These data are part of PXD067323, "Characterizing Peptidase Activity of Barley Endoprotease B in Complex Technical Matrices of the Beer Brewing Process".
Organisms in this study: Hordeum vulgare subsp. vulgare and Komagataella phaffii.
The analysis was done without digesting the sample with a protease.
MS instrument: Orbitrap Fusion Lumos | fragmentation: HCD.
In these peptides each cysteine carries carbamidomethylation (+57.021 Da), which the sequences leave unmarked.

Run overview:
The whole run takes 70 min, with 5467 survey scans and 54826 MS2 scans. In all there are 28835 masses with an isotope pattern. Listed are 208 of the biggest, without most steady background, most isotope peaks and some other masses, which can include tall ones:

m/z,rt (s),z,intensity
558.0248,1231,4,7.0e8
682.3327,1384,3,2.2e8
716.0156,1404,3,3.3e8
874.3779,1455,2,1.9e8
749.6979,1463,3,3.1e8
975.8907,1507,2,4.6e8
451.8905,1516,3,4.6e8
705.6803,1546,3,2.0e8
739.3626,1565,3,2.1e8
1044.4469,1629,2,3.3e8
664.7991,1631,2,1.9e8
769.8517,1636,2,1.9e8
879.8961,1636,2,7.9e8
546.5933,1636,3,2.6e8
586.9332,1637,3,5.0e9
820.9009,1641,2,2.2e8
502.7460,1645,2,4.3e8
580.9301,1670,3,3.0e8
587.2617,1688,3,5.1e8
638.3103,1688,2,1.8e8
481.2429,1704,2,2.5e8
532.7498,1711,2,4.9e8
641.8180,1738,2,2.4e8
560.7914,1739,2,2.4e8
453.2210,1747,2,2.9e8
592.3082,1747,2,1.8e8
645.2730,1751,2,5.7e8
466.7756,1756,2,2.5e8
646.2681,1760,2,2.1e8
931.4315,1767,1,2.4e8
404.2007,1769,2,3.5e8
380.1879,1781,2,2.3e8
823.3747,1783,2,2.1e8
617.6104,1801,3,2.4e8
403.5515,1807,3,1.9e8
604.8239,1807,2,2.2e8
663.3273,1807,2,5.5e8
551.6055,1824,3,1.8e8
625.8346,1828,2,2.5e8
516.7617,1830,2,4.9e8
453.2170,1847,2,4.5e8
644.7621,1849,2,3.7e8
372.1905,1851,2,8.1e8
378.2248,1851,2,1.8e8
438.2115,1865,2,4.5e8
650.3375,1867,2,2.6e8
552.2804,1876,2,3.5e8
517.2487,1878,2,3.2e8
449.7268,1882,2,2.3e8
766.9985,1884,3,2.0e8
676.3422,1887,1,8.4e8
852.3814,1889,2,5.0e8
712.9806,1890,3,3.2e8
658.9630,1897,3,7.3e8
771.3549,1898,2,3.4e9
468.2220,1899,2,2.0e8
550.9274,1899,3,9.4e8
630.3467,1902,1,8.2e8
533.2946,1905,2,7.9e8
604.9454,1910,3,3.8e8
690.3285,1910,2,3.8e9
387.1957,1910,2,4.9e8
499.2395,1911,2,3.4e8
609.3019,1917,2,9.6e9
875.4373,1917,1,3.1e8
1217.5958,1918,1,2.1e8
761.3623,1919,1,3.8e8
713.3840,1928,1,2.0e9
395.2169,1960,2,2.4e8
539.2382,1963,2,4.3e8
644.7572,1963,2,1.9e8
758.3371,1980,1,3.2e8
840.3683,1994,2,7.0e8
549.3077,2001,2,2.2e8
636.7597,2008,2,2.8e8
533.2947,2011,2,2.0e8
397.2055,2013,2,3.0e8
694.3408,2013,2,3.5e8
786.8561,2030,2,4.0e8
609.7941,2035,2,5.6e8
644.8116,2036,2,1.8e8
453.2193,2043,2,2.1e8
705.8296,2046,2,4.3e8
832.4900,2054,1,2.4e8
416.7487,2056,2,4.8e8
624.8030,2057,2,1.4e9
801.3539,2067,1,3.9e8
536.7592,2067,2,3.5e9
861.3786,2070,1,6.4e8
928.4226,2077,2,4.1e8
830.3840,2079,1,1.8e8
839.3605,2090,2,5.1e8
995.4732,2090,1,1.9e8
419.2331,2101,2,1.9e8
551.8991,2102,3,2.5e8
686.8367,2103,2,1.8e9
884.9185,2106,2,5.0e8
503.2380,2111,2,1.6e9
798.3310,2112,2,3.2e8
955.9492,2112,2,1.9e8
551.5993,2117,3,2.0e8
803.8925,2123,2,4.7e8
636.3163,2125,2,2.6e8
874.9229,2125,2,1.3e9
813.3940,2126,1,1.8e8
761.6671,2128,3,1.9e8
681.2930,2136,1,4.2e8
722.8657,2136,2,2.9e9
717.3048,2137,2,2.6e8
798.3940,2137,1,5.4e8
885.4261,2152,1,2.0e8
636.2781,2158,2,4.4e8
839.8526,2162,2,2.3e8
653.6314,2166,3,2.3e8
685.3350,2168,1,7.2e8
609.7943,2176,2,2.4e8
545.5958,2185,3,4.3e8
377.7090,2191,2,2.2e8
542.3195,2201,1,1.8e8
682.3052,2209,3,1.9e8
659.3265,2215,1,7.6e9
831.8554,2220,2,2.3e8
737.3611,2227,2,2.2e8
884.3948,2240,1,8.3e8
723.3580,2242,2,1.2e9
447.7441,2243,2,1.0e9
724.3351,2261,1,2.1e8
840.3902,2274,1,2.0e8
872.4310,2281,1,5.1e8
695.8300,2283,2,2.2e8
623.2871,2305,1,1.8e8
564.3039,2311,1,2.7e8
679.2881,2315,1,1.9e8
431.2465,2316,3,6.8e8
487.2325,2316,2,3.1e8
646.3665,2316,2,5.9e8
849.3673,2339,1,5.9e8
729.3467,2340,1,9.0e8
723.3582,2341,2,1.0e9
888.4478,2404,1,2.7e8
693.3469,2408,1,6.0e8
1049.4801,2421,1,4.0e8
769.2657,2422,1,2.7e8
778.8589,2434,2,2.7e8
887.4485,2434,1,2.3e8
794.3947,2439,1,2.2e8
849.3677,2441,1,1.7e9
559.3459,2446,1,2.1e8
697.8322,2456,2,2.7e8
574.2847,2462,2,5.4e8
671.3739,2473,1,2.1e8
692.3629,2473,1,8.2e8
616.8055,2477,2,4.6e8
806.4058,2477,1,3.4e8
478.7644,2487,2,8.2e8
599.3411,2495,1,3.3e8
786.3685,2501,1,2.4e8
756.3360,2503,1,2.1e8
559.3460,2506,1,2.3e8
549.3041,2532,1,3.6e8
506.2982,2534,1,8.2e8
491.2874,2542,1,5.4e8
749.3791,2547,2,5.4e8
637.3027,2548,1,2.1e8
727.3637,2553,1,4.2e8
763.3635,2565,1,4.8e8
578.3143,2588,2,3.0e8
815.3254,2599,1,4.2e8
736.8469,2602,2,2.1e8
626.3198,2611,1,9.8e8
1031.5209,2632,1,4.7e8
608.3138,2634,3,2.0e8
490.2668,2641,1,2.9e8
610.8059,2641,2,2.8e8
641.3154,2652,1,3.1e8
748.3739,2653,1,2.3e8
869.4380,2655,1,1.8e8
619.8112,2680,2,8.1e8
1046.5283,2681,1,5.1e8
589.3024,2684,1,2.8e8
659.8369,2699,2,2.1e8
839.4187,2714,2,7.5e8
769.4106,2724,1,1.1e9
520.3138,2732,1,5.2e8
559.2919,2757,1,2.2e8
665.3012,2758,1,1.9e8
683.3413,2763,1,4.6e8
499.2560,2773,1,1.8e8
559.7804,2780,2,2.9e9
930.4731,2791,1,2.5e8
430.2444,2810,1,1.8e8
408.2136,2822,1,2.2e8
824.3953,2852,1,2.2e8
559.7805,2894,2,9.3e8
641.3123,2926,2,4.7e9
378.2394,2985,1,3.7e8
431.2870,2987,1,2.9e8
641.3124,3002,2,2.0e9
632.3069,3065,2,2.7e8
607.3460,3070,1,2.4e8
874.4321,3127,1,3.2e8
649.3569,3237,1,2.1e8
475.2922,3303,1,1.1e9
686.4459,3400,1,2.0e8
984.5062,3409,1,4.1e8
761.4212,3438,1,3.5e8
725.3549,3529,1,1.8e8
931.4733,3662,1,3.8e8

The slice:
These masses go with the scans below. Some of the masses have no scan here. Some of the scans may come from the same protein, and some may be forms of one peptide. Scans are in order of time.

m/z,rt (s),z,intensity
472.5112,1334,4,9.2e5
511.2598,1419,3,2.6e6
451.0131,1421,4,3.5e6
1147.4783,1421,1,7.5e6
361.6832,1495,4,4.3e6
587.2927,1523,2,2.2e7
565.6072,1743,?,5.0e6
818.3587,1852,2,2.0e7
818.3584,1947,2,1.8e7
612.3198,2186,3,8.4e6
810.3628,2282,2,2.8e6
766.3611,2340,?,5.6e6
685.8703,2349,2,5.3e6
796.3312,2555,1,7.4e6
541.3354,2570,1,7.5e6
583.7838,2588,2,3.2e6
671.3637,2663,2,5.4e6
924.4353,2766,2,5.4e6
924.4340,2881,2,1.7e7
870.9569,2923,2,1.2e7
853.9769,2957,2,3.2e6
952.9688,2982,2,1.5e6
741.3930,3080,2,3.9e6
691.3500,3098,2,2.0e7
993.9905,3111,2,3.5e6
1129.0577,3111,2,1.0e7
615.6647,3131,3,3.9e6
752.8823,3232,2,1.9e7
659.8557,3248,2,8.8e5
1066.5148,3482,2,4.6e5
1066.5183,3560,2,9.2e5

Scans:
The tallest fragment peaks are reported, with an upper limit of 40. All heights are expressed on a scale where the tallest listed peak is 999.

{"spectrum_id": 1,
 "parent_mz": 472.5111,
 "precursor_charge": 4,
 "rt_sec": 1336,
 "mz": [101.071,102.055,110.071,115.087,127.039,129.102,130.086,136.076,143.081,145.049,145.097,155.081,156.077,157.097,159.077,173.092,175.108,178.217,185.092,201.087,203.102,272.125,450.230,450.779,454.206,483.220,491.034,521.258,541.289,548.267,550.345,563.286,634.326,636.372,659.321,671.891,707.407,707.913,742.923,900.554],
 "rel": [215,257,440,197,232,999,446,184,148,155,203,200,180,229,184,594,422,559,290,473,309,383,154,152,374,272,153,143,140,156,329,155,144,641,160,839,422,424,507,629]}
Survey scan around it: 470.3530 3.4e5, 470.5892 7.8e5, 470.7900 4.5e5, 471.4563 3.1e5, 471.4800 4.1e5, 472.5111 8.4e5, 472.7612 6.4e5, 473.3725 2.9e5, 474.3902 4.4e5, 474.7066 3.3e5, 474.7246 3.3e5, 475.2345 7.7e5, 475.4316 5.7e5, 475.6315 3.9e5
Best candidate: TTAEAAAGDAKPAKETKVK
Confidence: good, 90%
Assignments:
  900.55 y(8)
  450.78 y(8)++
  550.35 y(10)++
  636.37 y(12)++
  671.89 y(13)++
  707.41 y(14)++
  742.92 y(15)++
  203.10 b(2)
  129.10 y(1)-H2O
  130.09 y(1)-NH3
  185.09 b(2)-H2O
  175.11 a(2)
  272.13 int(AEA)
  102.06 Imm-E
  707.91 y(14)++ iso1

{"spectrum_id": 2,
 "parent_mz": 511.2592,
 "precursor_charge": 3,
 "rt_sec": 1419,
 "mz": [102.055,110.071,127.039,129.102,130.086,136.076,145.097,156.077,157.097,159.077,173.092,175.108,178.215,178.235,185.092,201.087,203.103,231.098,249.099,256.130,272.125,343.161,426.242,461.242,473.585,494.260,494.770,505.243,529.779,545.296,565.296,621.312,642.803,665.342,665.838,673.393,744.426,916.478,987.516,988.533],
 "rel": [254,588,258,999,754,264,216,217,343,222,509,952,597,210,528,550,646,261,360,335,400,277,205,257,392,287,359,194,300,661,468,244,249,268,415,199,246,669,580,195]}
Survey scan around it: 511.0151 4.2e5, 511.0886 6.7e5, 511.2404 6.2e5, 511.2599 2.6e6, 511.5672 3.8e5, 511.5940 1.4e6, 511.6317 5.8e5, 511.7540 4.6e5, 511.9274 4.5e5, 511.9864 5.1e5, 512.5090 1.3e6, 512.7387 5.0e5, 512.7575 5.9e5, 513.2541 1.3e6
Relative to scan 1, this peptide measures about 355.26 Da lighter. Recurring here: that scan's b(2). Moved by the same mass, divided by the ion's charge: scan 1's y(8) to 545.30 (y(5) here), y(13)++ to 494.26 (y(10)++ here), y(14)++ to 529.78 (y(11)++ here), y(15)++ to 565.30 (y(12)++ here).
Best candidate: TTAEAAAGDAKPAKET
Confidence: firm, 99%
Assignments:
  545.30 y(5)
  673.39 y(6)
  744.43 y(7)
  916.48 y(9)
  987.52 y(10)
  494.26 y(10)++
  529.78 y(11)++
  565.30 y(12)++
  665.34 y(14)++
  203.10 b(2)
  102.06 y(1)-H2O
  231.10 y(2)-H2O
  621.31 y(13)-NH3++
  185.09 b(2)-H2O
  256.13 b(3)-H2O
  175.11 a(2)
  145.10 int(TA-CO)
  173.09 int(TA)
  201.09 int(AE)
  272.13 int(AEA)
  343.16 int(AEAA)
  665.84 y(14)++ iso1

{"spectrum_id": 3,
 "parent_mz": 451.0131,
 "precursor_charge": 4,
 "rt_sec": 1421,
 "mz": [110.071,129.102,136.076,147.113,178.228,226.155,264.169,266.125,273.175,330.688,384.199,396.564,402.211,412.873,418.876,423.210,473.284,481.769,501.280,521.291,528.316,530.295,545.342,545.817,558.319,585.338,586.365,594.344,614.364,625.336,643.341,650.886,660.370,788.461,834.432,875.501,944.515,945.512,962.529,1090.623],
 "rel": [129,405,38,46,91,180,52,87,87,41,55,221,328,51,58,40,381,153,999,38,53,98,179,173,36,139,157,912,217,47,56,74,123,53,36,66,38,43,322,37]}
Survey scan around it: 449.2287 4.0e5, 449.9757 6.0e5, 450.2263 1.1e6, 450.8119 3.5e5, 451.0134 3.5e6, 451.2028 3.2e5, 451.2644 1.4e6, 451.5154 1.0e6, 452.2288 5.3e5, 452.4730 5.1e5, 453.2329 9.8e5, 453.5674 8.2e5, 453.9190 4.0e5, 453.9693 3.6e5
Best candidate: RGTSVIPKSSKDERIK
Confidence: firm, 99%
Assignments:
  147.11 y(1)
  545.34 y(4)
  273.18 y(4)++
  660.37 y(5)
  330.69 y(5)++
  788.46 y(6)
  875.50 y(7)
  962.53 y(8)
  481.77 y(8)++
  1090.62 y(9)
  545.82 y(9)++
  594.34 y(10)++
  396.56 y(10)+++
  650.89 y(11)++
  402.21 b(4)
  501.28 b(5)
  614.36 b(6)
  129.10 y(1)-H2O
  528.32 y(4)-NH3
  264.17 y(4)-H2O++
  643.34 y(5)-NH3
  944.52 y(8)-H2O
  945.51 y(8)-NH3
  585.34 y(10)-H2O++
  384.20 b(4)-H2O
  473.28 a(5)
  586.37 a(6)
  226.16 int(PK)

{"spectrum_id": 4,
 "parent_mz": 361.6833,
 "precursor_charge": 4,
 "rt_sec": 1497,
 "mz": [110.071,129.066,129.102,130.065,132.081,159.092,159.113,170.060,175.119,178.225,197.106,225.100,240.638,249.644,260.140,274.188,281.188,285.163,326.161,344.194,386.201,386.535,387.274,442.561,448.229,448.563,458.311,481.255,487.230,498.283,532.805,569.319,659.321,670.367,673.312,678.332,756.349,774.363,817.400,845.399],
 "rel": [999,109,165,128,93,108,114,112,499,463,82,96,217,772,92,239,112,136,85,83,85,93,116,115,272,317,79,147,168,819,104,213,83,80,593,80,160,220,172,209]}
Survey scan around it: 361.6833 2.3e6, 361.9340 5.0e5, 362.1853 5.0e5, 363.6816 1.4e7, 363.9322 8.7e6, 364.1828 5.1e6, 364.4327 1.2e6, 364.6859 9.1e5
Best candidate: TWRAGSDTAHSVR
Confidence: firm, 99%
Assignments:
  175.12 y(1)
  274.19 y(2)
  498.28 y(4)
  249.64 y(4)++
  569.32 y(5)
  285.16 y(5)++
  670.37 y(6)
  386.20 y(11)+++
  448.23 y(12)+++
  659.32 b(6)
  774.36 b(7)
  344.19 y(3)-NH3
  481.26 y(4)-NH3
  240.64 y(4)-H2O++
  756.35 b(7)-H2O
  260.14 a(2)
  129.07 int(AG)
  197.11 int(HS-CO)
  225.10 int(HS)
  110.07 Imm-H
  159.09 Imm-W
  386.54 y(11)+++ iso1
  448.56 y(12)+++ iso1

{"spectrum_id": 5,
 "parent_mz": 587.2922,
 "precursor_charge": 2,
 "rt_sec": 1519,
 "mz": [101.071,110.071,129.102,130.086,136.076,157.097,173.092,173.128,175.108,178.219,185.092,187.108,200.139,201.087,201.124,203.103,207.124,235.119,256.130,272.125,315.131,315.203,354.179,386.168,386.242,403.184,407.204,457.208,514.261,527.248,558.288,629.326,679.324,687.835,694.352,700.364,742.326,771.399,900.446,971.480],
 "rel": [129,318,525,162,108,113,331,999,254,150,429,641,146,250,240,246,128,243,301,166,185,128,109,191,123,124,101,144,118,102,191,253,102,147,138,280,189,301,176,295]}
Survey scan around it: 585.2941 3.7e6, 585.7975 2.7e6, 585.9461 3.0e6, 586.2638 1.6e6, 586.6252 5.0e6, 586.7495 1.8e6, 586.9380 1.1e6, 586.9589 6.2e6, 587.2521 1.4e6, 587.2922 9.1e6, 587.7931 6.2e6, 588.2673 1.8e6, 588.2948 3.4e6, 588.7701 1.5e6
Against scan 2, this peptide measures about 358.19 Da lighter. Recurring here: that scan's b(2). Shifted by that mass: that scan's y(5) to 187.11 (y(2) here), y(6) to 315.20 (y(3) here), y(7) to 386.24 (y(4) here), y(9) to 558.29 (y(6) here), y(10) to 629.33 (y(7) here).
Best candidate: TTAEAAAGDAKPA
Confidence: firm, 99%
Assignments:
  187.11 y(2)
  315.20 y(3)
  386.24 y(4)
  558.29 y(6)
  629.33 y(7)
  700.36 y(8)
  771.40 y(9)
  900.45 y(10)
  971.48 y(11)
  203.10 b(2)
  403.18 b(4)
  185.09 b(2)-H2O
  256.13 b(3)-H2O
  527.25 b(6)-H2O
  175.11 a(2)
  173.09 int(TA)
  200.14 int(AK)
  201.09 int(AE)
  272.13 int(AEA)
  315.13 int(AAGD)

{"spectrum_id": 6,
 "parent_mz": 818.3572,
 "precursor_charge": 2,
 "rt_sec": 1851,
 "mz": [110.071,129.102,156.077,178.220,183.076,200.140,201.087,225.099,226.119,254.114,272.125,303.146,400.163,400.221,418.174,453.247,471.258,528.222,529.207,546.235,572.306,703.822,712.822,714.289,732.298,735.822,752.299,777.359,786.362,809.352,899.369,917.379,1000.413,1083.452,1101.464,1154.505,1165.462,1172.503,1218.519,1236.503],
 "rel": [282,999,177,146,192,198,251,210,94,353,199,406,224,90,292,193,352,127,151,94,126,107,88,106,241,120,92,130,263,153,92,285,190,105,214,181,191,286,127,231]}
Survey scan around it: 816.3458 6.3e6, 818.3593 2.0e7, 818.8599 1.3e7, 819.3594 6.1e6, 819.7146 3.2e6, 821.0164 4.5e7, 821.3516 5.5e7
Best candidate: [Acetyl]-ASAKATM[Oxidation]GQGEQDHF
Confidence: firm, 99%
Assignments:
  303.15 y(2)
  418.17 y(3)
  546.24 y(4)
  732.30 y(6)
  917.38 y(8)
  1165.46 y(10)
  1236.50 y(11)
  201.09 b(2)
  272.13 b(3)
  400.22 b(4)
  471.26 b(5)
  572.31 b(6)
  735.82 b(14)++
  400.16 y(3)-H2O
  528.22 y(4)-H2O
  529.21 y(4)-NH3
  714.29 y(6)-H2O
  899.37 y(8)-H2O
  1000.41 y(9)-CH4SO
  1101.46 y(10)-CH4SO
  1172.50 y(11)-CH4SO
  183.08 b(2)-H2O
  254.11 b(3)-H2O
  453.25 b(5)-H2O
  786.36 precursor-CH4SO++
  809.35 precursor-H2O++
  200.14 int(AK)
  110.07 Imm-H

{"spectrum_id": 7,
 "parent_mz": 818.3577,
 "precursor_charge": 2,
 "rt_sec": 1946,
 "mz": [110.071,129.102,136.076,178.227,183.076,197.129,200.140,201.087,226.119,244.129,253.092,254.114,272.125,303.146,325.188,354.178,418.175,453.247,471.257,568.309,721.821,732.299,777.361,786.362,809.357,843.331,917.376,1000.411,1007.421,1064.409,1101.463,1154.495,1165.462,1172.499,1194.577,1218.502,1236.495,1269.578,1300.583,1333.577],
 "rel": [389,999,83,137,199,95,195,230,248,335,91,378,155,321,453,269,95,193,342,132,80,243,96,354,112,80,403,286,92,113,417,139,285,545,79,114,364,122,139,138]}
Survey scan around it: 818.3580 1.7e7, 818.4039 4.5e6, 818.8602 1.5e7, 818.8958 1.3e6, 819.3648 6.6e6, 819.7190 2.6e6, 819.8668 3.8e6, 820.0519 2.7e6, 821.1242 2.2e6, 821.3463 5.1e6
The same precursor as scan 6, but 2 min later. The peaks in common include scan 6's b(3), b(5), y(2), y(3), y(6), y(8), y(10) and y(11).
Best candidate: [Acetyl]-ASAKATM[Oxidation]GQGEQDHF
Confidence: firm, 99%
Assignments:
  303.15 y(2)
  418.18 y(3)
  732.30 y(6)
  917.38 y(8)
  1064.41 y(9)
  1165.46 y(10)
  1236.50 y(11)
  201.09 b(2)
  272.13 b(3)
  471.26 b(5)
  1333.58 b(13)
  843.33 y(7)-NH3
  1000.41 y(9)-CH4SO
  1101.46 y(10)-CH4SO
  1172.50 y(11)-CH4SO
  1218.50 y(11)-H2O
  183.08 b(2)-H2O
  254.11 b(3)-H2O
  453.25 b(5)-H2O
  1269.58 b(13)-CH4SO
  244.13 a(3)
  786.36 precursor-CH4SO++
  809.36 precursor-H2O++
  200.14 int(AK)
  253.09 int(DH)
  110.07 Imm-H

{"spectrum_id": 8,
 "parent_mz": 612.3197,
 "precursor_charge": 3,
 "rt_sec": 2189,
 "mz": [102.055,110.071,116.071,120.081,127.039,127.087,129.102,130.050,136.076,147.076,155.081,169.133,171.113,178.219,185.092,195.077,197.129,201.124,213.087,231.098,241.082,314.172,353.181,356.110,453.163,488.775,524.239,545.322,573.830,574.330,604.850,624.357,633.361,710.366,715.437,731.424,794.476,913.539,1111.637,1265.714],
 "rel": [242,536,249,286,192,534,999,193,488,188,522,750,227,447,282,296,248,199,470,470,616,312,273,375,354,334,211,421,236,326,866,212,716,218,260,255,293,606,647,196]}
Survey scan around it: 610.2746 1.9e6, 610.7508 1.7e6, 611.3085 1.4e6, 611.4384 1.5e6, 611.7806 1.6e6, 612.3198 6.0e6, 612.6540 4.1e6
Best candidate: EEDPVGPPTPTPKEKIT
Confidence: good, 90%
Assignments:
  715.44 y(6)
  913.54 y(8)
  1111.64 y(10)
  604.85 y(11)++
  1265.71 y(12)
  633.36 y(12)++
  731.42 y(14)++
  624.36 y(12)-H2O++
  241.08 b(2)-H2O
  356.11 b(3)-H2O
  453.16 b(4)-H2O
  102.06 a(1)
  231.10 a(2)
  353.18 int(GPPT)

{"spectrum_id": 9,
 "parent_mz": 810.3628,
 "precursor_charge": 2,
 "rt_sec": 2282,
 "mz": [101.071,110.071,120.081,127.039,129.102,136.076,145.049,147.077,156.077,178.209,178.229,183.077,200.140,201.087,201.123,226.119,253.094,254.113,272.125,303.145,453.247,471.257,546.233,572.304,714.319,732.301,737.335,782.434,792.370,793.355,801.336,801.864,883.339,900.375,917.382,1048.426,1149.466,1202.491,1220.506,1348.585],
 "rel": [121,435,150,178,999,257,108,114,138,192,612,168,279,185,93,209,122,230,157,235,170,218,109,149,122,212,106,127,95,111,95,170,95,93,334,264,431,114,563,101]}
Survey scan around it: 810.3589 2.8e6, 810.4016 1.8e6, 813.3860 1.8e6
Relative to scan 6, the neutral mass is about 15.99 Da lighter. Recurring here: that scan's b(2), b(3), b(5), b(6), y(2), y(4), y(6) and y(8). Shifted by that mass: scan 6's y(10) to 1149.47, y(11) to 1220.51.
Best candidate: [Acetyl]-ASAKATMGQGEQDHF
Confidence: firm, 99%
Assignments:
  303.15 y(2)
  546.23 y(4)
  732.30 y(6)
  917.38 y(8)
  1048.43 y(9)
  1149.47 y(10)
  1220.51 y(11)
  1348.59 y(12)
  201.09 b(2)
  272.13 b(3)
  471.26 b(5)
  572.30 b(6)
  1202.49 y(11)-H2O
  183.08 b(2)-H2O
  254.11 b(3)-H2O
  453.25 b(5)-H2O
  200.14 int(AK)
  253.09 int(DH)
  101.07 Imm-Q
  110.07 Imm-H
  120.08 Imm-F

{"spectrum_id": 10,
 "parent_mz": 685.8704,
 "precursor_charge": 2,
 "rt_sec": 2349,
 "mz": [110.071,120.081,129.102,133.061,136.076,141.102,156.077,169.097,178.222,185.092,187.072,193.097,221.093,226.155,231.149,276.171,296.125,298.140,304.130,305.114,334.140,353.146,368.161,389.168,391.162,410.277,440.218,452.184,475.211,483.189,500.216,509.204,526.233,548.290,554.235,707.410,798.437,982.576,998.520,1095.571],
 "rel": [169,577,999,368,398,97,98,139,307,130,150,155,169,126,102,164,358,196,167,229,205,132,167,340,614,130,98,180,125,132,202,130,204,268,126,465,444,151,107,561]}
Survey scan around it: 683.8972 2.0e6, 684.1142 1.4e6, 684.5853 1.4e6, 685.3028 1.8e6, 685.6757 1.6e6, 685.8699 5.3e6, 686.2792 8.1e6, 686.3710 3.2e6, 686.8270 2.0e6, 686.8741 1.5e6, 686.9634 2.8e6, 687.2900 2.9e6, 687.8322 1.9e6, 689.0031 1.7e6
Best candidate: KFPAEPKLAPSDA
Confidence: good, 90%
Assignments:
  389.17 y(4)
  998.52 y(10)
  1095.57 y(11)
  548.29 y(11)++
  276.17 b(2)
  982.58 b(9)
  187.07 y(2)-H2O
  298.14 int(PAE)
  410.28 int(PKLA)
  120.08 Imm-F

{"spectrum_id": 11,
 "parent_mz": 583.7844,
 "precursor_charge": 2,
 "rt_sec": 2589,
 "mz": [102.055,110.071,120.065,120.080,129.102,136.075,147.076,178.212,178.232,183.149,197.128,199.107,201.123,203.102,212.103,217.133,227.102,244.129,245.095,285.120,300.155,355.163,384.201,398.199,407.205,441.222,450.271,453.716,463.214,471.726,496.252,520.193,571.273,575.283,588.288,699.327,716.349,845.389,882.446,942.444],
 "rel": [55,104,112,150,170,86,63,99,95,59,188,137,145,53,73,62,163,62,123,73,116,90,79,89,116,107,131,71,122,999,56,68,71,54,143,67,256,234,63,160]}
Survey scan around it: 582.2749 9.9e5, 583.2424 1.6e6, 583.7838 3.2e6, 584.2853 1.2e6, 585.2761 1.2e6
Best candidate: [Gln->pyro-Glu]-QIPEQFRHE
Confidence: firm, 99%
Assignments:
  285.12 y(2)
  441.22 y(3)
  588.29 y(4)
  716.35 y(5)
  845.39 y(6)
  942.44 y(7)
  471.73 y(7)++
  882.45 b(7)
  699.33 y(5)-NH3
  463.21 y(7)-NH3++
  197.13 a(2)
  199.11 int(PE-CO)
  227.10 int(PE)
  355.16 int(PEQ)
  102.06 Imm-E
  110.07 Imm-H
  120.08 Imm-F

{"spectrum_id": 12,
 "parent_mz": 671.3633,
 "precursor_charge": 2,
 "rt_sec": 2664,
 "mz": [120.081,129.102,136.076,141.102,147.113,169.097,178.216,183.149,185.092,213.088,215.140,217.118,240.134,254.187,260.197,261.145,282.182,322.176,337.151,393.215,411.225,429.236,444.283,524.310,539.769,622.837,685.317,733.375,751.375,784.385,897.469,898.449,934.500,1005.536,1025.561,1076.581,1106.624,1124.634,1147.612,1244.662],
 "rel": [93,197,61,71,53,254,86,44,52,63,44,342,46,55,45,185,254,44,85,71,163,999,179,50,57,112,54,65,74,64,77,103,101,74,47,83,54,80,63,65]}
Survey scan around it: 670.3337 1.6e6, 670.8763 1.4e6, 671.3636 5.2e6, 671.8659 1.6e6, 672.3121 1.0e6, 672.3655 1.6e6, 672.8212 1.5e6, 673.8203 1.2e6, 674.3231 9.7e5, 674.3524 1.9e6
Best candidate: PPAAAGGAASFPSLK
Confidence: firm, 99%
Assignments:
  147.11 y(1)
  260.20 y(2)
  444.28 y(4)
  934.50 y(10)
  1005.54 y(11)
  1076.58 y(12)
  1147.61 y(13)
  1244.66 y(14)
  622.84 y(14)++
  751.38 b(10)
  898.45 b(11)
  129.10 y(1)-H2O
  240.13 int(PAA)
  120.08 Imm-F

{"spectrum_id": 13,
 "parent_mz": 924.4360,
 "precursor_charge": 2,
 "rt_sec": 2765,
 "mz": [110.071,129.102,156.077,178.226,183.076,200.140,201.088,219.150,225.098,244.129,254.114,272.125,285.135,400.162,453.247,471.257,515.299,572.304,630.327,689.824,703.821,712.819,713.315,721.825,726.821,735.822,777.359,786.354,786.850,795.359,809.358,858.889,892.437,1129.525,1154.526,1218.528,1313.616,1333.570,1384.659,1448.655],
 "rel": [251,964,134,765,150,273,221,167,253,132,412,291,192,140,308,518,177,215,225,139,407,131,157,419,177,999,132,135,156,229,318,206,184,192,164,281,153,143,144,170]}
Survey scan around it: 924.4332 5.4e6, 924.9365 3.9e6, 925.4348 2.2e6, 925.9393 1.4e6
Compared with scan 7, this peptide measures about 212.16 Da heavier. Recurring here: scan 7's b(2), b(3), b(5) and b(13). Moved by the same mass: that scan's y(2) to 515.30 (y(4) here), y(3) to 630.33 (y(5) here), y(8) to 1129.53 (y(10) here), y(11) to 1448.66 (y(13) here).
Best candidate: [Acetyl]-ASAKATM[Oxidation]GQGEQDHFVL
Confidence: firm, 99%
Assignments:
  515.30 y(4)
  630.33 y(5)
  1129.53 y(10)
  1448.66 y(13)
  201.09 b(2)
  272.13 b(3)
  471.26 b(5)
  572.30 b(6)
  1333.57 b(13)
  735.82 b(14)++
  809.36 b(15)++
  858.89 b(16)++
  1313.62 y(12)-CH4SO
  1384.66 y(13)-CH4SO
  183.08 b(2)-H2O
  254.11 b(3)-H2O
  453.25 b(5)-H2O
  726.82 b(14)-H2O++
  244.13 a(3)
  892.44 precursor-CH4SO++
  200.14 int(AK)
  285.14 int(HF)
  400.16 int(DHF)
  110.07 Imm-H

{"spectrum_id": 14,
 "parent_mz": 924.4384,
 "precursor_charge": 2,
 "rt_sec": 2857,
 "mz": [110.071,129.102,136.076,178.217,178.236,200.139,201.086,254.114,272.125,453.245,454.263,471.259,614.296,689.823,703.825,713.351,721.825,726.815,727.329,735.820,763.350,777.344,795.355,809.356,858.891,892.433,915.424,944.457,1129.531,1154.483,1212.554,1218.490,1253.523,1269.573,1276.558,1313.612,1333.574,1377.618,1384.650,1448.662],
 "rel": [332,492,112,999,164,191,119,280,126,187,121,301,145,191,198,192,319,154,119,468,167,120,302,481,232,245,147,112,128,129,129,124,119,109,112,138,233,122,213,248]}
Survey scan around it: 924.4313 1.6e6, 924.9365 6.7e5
Same precursor as scan 13, but 2 min later. Recurring here: that scan's b(3), b(5), b(13), b(14)++, b(15)++, b(16)++, y(10) and y(13).
Best candidate: [Acetyl]-ASAKATM[Oxidation]GQGEQDHFVL
Confidence: firm, 99%
Assignments:
  944.46 y(8)
  1129.53 y(10)
  1276.56 y(11)
  1377.62 y(12)
  1448.66 y(13)
  201.09 b(2)
  272.13 b(3)
  471.26 b(5)
  1333.57 b(13)
  735.82 b(14)++
  809.36 b(15)++
  858.89 b(16)++
  1313.61 y(12)-CH4SO
  1384.65 y(13)-CH4SO
  254.11 b(3)-H2O
  453.25 b(5)-H2O
  1269.57 b(13)-CH4SO
  726.82 b(14)-H2O++
  892.43 precursor-CH4SO++
  915.42 precursor-H2O++
  200.14 int(AK)
  110.07 Imm-H

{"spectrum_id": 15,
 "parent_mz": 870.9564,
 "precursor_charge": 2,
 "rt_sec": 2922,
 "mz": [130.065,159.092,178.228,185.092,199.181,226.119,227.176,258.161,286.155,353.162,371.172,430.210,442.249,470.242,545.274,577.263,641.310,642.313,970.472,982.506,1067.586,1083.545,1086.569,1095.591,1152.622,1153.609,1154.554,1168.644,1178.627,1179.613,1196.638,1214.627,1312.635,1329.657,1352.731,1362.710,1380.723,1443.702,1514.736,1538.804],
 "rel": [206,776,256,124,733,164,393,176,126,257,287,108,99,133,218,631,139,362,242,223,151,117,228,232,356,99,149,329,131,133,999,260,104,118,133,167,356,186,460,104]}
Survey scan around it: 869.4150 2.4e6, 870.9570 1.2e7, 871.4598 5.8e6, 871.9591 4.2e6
Best candidate: IIANDQGNRITPSWVG
Confidence: firm, 99%
Assignments:
  545.27 y(5)
  1086.57 y(10)
  1214.63 y(11)
  1329.66 y(12)
  1443.70 y(13)
  1514.74 y(14)
  227.18 b(2)
  982.51 b(9)
  1095.59 b(10)
  1196.64 b(11)
  1380.72 b(13)
  430.21 y(4)-H2O
  1312.64 y(12)-NH3
  1178.63 b(11)-H2O
  1179.61 b(11)-NH3
  1362.71 b(13)-H2O
  199.18 a(2)
  1168.64 a(11)
  1352.73 a(13)
  185.09 int(PS)
  258.16 int(WV-CO)
  286.16 int(WV)
  353.16 int(PSW-H2O)
  371.17 int(PSW)
  470.24 int(PSWV)
  159.09 Imm-W

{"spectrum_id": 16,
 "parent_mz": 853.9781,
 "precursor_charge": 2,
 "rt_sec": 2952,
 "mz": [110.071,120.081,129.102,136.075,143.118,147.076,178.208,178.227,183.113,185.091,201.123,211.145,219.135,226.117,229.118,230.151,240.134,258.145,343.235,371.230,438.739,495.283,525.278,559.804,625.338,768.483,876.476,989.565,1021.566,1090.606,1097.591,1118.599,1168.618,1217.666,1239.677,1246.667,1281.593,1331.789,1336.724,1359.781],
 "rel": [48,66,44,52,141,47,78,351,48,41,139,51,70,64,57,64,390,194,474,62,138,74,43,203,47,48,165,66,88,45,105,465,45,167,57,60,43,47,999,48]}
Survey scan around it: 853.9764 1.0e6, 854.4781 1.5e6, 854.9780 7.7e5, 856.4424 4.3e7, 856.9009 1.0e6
Best candidate: LSGIPAAPRGTPQIEVT
Confidence: firm, 99%
Assignments:
  219.14 y(2)
  1097.59 y(10)
  1168.62 y(11)
  1239.68 y(12)
  1336.72 y(13)
  201.12 b(2)
  258.15 b(3)
  371.23 b(4)
  1021.57 b(11)
  1246.67 b(13)
  1359.78 b(14)
  183.11 b(2)-H2O
  240.13 b(3)-H2O
  230.15 a(3)
  343.24 a(4)
  1331.79 a(14)
  211.15 int(IP)
  226.12 int(PQ)
  229.12 int(EV)

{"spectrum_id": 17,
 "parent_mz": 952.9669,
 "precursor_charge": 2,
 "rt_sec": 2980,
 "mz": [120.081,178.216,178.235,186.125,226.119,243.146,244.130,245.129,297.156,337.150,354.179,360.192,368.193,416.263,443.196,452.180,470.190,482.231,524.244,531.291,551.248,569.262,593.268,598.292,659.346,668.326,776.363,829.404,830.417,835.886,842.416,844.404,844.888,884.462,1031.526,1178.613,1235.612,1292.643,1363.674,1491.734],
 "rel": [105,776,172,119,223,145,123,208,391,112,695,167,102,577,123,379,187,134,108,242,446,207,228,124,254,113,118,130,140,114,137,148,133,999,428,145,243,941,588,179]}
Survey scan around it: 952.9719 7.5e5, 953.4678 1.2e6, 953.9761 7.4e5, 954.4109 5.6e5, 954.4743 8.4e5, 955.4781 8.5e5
Best candidate: TGSPAQAGGFFPQGADGRIA
Confidence: firm, 99%
Assignments:
  416.26 y(4)
  531.29 y(5)
  659.35 y(7)
  884.46 y(9)
  1031.53 y(10)
  1178.61 y(11)
  1235.61 y(12)
  1292.64 y(13)
  1363.67 y(14)
  1491.73 y(15)
  830.42 y(17)++
  524.24 b(6)-H2O
  226.12 int(PQ)
  245.13 int(FP)
  297.16 int(PAQ)
  354.18 int(PQGA)
  368.19 int(PAQA)
  120.08 Imm-F

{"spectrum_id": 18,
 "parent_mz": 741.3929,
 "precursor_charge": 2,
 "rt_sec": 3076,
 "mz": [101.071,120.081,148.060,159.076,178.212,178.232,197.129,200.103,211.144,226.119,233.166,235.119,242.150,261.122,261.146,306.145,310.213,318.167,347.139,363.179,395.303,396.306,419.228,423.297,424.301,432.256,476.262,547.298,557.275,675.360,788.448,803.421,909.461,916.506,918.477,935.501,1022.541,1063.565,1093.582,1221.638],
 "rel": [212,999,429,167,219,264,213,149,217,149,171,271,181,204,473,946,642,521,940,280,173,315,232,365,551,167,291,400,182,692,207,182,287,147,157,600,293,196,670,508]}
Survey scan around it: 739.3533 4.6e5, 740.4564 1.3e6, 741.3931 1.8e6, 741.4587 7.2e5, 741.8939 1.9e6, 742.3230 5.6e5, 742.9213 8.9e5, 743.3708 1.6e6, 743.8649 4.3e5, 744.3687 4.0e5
Best candidate: SAFLQPHQIAQLE
Confidence: firm, 99%
Assignments:
  148.06 y(1)
  261.15 y(2)
  935.50 y(8)
  1063.57 y(9)
  159.08 b(2)
  306.15 b(3)
  419.23 b(4)
  547.30 b(5)
  909.46 b(8)
  1022.54 b(9)
  1093.58 b(10)
  1221.64 b(11)
  918.48 y(8)-NH3
  200.10 int(AQ)
  226.12 int(QP)
  235.12 int(PH)
  242.15 int(LQ)
  363.18 int(QPH)
  476.26 int(LQPH)
  675.36 int(PHQIAQ)
  101.07 Imm-Q
  120.08 Imm-F

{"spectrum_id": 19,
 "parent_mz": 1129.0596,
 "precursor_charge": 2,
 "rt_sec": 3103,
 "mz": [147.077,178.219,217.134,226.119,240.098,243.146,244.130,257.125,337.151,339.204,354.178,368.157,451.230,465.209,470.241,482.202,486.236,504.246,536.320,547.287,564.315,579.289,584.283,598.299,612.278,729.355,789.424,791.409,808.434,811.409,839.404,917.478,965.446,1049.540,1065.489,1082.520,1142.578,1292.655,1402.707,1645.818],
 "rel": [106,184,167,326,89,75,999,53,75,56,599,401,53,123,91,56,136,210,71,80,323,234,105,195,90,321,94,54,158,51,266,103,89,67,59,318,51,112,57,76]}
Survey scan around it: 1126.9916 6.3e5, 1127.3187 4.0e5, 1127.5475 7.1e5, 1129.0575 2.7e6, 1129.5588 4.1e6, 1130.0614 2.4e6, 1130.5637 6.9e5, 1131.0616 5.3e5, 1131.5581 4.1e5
Best candidate: [Gln->pyro-Glu]-QQQPFPQQPIPQQPQPYPQ
Confidence: firm, 99%
Assignments:
  147.08 y(1)
  244.13 y(2)
  504.25 y(4)
  729.36 y(6)
  1082.52 y(9)
  1292.66 y(11)
  1645.82 y(14)
  240.10 b(2)
  368.16 b(3)
  465.21 b(4)
  612.28 b(5)
  965.45 b(8)
  226.12 y(2)-H2O
  486.24 y(4)-H2O
  1065.49 y(9)-NH3
  584.28 a(5)
  257.13 int(QQ)
  339.20 int(QPI)
  354.18 int(QQP)
  451.23 int(PQQP)
  470.24 int(QPFP)
  564.32 int(PQQPI)
  579.29 int(PQQPQ)
  598.30 int(PFPQQ)

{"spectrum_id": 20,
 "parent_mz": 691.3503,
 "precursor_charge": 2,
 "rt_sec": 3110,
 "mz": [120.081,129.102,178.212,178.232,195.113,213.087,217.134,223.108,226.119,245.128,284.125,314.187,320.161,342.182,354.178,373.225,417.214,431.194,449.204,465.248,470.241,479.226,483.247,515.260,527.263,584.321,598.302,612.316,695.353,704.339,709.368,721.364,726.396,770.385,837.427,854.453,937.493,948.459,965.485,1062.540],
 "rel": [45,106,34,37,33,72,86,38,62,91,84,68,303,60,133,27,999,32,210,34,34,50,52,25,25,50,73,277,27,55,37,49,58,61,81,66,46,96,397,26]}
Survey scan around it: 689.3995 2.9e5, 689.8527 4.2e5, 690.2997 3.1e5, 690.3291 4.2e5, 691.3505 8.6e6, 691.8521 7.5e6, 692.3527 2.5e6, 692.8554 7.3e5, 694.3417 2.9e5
Best candidate: [Gln->pyro-Glu]-QQKPFPQQPPFG
Confidence: firm, 99%
Assignments:
  223.11 y(2)
  320.16 y(3)
  417.21 y(4)
  770.39 y(7)
  465.25 b(4)
  612.32 b(5)
  709.37 b(6)
  837.43 b(7)
  965.49 b(8)
  483.25 b(8)++
  1062.54 b(9)
  948.46 b(8)-NH3
  584.32 a(5)
  937.49 a(8)
  195.11 int(PP)
  217.13 int(PF-CO)
  226.12 int(PQ)
  245.13 int(PF)
  342.18 int(PFP)
  354.18 int(PQQ)
  373.23 int(KPF)
  470.24 int(PFPQ)
  598.30 int(PFPQQ)
  695.35 int(PFPQQP)
  120.08 Imm-F

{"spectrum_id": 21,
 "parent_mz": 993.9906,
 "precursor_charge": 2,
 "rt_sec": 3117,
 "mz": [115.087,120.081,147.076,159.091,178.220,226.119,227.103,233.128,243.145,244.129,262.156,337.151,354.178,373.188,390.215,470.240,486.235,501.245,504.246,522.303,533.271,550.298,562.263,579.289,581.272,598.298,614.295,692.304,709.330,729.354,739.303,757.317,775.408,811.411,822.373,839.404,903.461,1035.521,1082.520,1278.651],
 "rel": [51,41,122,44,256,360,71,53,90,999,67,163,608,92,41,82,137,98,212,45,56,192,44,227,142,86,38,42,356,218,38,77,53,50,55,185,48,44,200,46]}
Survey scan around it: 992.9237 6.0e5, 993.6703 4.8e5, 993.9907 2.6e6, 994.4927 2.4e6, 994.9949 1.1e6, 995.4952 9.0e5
Best candidate: [Gln->pyro-Glu]-QPFPQQPVPQQPQPYPQ
Confidence: good, 90%
Assignments:
  147.08 y(1)
  244.13 y(2)
  504.25 y(4)
  729.35 y(6)
  1082.52 y(9)
  1278.65 y(11)
  581.27 b(5)
  709.33 b(6)
  226.12 y(2)-H2O
  227.10 y(2)-NH3
  486.24 y(4)-H2O
  692.30 b(6)-NH3
  354.18 int(PQQ)
  373.19 int(FPQ)
  470.24 int(PFPQ)
  501.25 int(FPQQ)
  550.30 int(PQQPV)
  579.29 int(PQQPQ)
  598.30 int(PFPQQ)
  120.08 Imm-F

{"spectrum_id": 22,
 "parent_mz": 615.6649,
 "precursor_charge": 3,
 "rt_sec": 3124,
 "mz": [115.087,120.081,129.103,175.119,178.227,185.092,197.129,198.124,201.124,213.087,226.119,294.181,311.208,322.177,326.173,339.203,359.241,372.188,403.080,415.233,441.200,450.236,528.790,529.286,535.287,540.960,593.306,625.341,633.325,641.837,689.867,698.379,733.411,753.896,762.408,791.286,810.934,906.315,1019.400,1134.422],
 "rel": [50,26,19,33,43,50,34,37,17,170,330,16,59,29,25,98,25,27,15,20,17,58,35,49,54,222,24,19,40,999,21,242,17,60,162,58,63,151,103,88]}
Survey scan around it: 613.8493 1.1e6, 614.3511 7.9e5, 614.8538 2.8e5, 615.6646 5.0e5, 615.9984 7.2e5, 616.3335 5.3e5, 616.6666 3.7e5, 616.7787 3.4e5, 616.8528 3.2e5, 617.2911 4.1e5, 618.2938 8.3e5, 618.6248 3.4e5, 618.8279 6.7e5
Best candidate: [Gln->pyro-Glu]-QLPQIPEQFRHEAIR
Confidence: firm, 99%
Assignments:
  175.12 y(1)
  359.24 y(3)
  625.34 y(5)
  528.79 y(8)++
  593.31 y(9)++
  641.84 y(10)++
  698.38 y(11)++
  762.41 y(12)++
  810.93 y(13)++
  540.96 y(13)+++
  322.18 b(3)
  450.24 b(4)
  633.33 y(10)-NH3++
  689.87 y(11)-NH3++
  753.90 y(12)-NH3++
  197.13 a(2)
  294.18 a(3)
  198.12 int(PQ-CO)
  226.12 int(PQ)
  339.20 int(LPQ)
  120.08 Imm-F

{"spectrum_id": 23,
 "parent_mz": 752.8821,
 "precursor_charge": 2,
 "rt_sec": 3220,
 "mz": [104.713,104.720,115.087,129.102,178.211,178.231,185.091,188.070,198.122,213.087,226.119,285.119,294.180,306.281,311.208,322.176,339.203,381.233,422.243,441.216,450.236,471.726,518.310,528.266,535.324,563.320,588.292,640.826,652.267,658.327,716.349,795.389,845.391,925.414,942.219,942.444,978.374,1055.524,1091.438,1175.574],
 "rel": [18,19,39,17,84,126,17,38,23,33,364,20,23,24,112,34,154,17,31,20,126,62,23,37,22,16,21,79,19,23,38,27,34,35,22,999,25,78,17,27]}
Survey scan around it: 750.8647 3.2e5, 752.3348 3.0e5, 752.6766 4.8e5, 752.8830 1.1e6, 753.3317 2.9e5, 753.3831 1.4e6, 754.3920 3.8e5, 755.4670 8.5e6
Compared with scan 11, this peptide measures about 338.20 Da heavier. Shared peaks include that scan's y(2), y(3), y(4), y(5), y(6), y(7) and y(7)++.
Best candidate: [Gln->pyro-Glu]-QLPQIPEQFRHE
Confidence: firm, 99%
Assignments:
  285.12 y(2)
  441.22 y(3)
  588.29 y(4)
  716.35 y(5)
  845.39 y(6)
  942.44 y(7)
  471.73 y(7)++
  1055.52 y(8)
  528.27 y(8)++
  640.83 y(10)++
  322.18 b(3)
  450.24 b(4)
  563.32 b(5)
  925.41 y(7)-NH3
  294.18 a(3)
  422.24 a(4)
  535.32 a(5)
  198.12 int(PQ-CO)
  226.12 int(PQ)
  339.20 int(LPQ)
  658.33 int(PEQFR)
  795.39 int(PEQFRH)

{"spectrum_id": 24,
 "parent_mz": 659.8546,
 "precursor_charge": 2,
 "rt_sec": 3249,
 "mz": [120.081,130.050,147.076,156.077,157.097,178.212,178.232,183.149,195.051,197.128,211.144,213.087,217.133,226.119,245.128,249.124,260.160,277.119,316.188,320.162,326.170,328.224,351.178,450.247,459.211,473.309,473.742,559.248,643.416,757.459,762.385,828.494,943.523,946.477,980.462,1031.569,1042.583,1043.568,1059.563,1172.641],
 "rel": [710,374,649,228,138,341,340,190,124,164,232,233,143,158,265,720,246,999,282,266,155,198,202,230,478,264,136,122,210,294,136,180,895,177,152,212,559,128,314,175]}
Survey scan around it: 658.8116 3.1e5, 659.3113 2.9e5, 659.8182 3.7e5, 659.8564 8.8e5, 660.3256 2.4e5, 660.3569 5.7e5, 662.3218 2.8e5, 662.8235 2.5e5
Best candidate: FEVDANGILNVK
Confidence: firm, 99%
Assignments:
  473.31 y(4)
  643.42 y(6)
  757.46 y(7)
  828.49 y(8)
  943.52 y(9)
  1042.58 y(10)
  277.12 b(2)
  249.12 a(2)
  120.08 Imm-F

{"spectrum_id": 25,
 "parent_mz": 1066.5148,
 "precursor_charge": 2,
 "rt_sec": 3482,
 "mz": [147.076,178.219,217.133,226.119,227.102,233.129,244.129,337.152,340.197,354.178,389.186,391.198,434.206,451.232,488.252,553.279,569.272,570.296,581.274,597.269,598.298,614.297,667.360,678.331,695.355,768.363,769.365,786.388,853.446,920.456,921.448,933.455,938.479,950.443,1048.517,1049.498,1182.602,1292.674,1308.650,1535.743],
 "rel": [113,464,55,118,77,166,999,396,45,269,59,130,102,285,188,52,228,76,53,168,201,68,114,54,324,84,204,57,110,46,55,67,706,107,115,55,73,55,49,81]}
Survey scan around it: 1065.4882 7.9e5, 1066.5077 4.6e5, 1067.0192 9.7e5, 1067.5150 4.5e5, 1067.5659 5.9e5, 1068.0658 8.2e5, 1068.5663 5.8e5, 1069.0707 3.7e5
Best candidate: [Gln->pyro-Glu]-QPQPYPQQPFPPQQPFPQ
Confidence: firm, 99%
Assignments:
  147.08 y(1)
  244.13 y(2)
  391.20 y(3)
  488.25 y(4)
  938.48 y(8)
  1182.60 y(10)
  1535.74 y(13)
  337.15 b(3)
  434.21 b(4)
  597.27 b(5)
  950.44 b(8)
  226.12 y(2)-H2O
  227.10 y(2)-NH3
  921.45 y(8)-NH3
  569.27 a(5)
  354.18 int(PQQ)
  389.19 int(QPY)
  451.23 int(PQQP)
  598.30 int(PQQPF)
  614.30 int(PYPQQ)
  695.36 int(PQQPFP)

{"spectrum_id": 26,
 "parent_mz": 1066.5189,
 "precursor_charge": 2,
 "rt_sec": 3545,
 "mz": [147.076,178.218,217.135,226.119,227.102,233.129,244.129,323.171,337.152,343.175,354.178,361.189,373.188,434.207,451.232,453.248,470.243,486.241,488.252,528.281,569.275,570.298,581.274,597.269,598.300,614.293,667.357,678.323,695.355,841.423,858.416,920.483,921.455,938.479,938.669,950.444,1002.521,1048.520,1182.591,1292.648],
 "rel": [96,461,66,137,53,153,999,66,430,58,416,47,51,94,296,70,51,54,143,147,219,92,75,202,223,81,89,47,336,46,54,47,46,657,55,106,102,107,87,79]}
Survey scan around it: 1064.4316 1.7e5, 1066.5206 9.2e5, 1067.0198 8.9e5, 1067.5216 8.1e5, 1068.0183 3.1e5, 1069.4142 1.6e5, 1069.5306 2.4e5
Same precursor as scan 25. Recurring here: scan 25's b(4), b(5), b(8), y(1), y(2), y(4), y(8) and y(10).
Best candidate: [Gln->pyro-Glu]-QPQPYPQQPFPPQQPFPQ
Confidence: firm, 99%
Assignments:
  147.08 y(1)
  244.13 y(2)
  488.25 y(4)
  841.42 y(7)
  938.48 y(8)
  1182.59 y(10)
  337.15 b(3)
  434.21 b(4)
  597.27 b(5)
  950.44 b(8)
  226.12 y(2)-H2O
  227.10 y(2)-NH3
  373.19 y(3)-H2O
  470.24 y(4)-H2O
  921.46 y(8)-NH3
  569.28 a(5)
  323.17 int(PQP)
  354.18 int(PQQ)
  451.23 int(PQQP)
  598.30 int(PQQPF)
  614.29 int(PYPQQ)
  695.36 int(PQQPFP)

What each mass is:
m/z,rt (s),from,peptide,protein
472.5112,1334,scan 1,TTAEAAAGDAKPAKETKVK,Predicted protein (F2DXK0)
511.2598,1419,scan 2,TTAEAAAGDAKPAKET,Predicted protein (F2DXK0)
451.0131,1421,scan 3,RGTSVIPKSSKDERIK,NADP-dependent oxidoreductase domain-containing protein (M0WU78)
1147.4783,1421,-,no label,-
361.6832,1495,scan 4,TWRAGSDTAHSVR,NADP-dependent oxidoreductase domain-containing protein (M0WU78)
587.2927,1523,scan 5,TTAEAAAGDAKPA,Predicted protein (F2DXK0)
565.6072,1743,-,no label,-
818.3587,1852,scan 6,[Acetyl]-ASAKATM[Oxidation]GQGEQDHF,NADP-dependent oxidoreductase domain-containing protein (M0WU78)
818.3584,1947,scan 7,[Acetyl]-ASAKATM[Oxidation]GQGEQDHF,NADP-dependent oxidoreductase domain-containing protein (M0WU78)
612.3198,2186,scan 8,EEDPVGPPTPTPKEKIT,Predicted protein (F2EHC5)
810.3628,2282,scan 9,[Acetyl]-ASAKATMGQGEQDHF,NADP-dependent oxidoreductase domain-containing protein (M0WU78)
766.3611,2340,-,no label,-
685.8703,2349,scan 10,KFPAEPKLAPSDA,Bifunctional inhibitor/plant lipid transfer protein/seed storage helical domain-containing protein (A0A8I7B0H9)
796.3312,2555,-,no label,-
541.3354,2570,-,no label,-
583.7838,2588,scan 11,[Gln->pyro-Glu]-QIPEQFRHE,Bifunctional inhibitor/plant lipid transfer protein/seed storage helical domain-containing protein (A0A8I6WDG9)
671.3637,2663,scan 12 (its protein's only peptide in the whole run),PPAAAGGAASFPSLK,Predicted protein (F2DRT8) (rests on one peptide)
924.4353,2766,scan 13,[Acetyl]-ASAKATM[Oxidation]GQGEQDHFVL,NADP-dependent oxidoreductase domain-containing protein (M0WU78)
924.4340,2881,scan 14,[Acetyl]-ASAKATM[Oxidation]GQGEQDHFVL,NADP-dependent oxidoreductase domain-containing protein (M0WU78)
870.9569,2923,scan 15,IIANDQGNRITPSWVG,Predicted protein (F2CS54)
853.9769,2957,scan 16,LSGIPAAPRGTPQIEVT,Predicted protein (F2CS54)
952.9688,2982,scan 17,TGSPAQAGGFFPQGADGRIA,Predicted protein (F2DIK1)
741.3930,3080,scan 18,SAFLQPHQIAQLE,Bifunctional inhibitor/plant lipid transfer protein/seed storage helical domain-containing protein (A0A8I6WDG9)
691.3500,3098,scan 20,[Gln->pyro-Glu]-QQKPFPQQPPFG,Bifunctional inhibitor/plant lipid transfer protein/seed storage helical domain-containing protein (A0A8I6WDG9)
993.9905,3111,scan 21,[Gln->pyro-Glu]-QPFPQQPVPQQPQPYPQ,a variant or close relative of Bifunctional inhibitor/plant lipid transfer protein/seed storage helical domain-containing protein (A0A8I6WDG9)
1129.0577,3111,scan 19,[Gln->pyro-Glu]-QQQPFPQQPIPQQPQPYPQ,a variant or close relative of Bifunctional inhibitor/plant lipid transfer protein/seed storage helical domain-containing protein (A0A8I6WDG9)
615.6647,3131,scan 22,[Gln->pyro-Glu]-QLPQIPEQFRHEAIR,Bifunctional inhibitor/plant lipid transfer protein/seed storage helical domain-containing protein (A0A8I6WDG9)
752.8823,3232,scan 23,[Gln->pyro-Glu]-QLPQIPEQFRHE,Bifunctional inhibitor/plant lipid transfer protein/seed storage helical domain-containing protein (A0A8I6WDG9)
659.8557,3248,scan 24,FEVDANGILNVK,Predicted protein (F2CS54)
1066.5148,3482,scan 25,[Gln->pyro-Glu]-QPQPYPQQPFPPQQPFPQ,Bifunctional inhibitor/plant lipid transfer protein/seed storage helical domain-containing protein (A0A8I6WDG9)
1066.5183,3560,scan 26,[Gln->pyro-Glu]-QPQPYPQQPFPPQQPFPQ,Bifunctional inhibitor/plant lipid transfer protein/seed storage helical domain-containing protein (A0A8I6WDG9)

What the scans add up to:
- Scans 1, 2 and 5: 3 peptides of Predicted protein (LOC123452741, F2DXK0, Hordeum vulgare). These scans cover residues 24-42 of its 269 residues.
- Scans 3, 4, 6, 7, 9, 13 and 14: 4 peptides of NADP-dependent oxidoreductase domain-containing protein (LOC123414133, M0WU78, Hordeum vulgare). These scans cover residues 2-18, 31-43 and 252-267 of its 320 residues.
- Scans 11, 18, 19, 20, 21, 22, 23, 25 and 26: 8 peptides of Bifunctional inhibitor/plant lipid transfer protein/seed storage helical domain-containing protein (LOC123423399, A0A8I6WDG9, Hordeum vulgare) or of its close relatives.
- Scans 15, 16 and 24: 3 peptides of Predicted protein (F2CS54, Hordeum vulgare). These scans cover residues 57-72 and 490-518 of its 665 residues.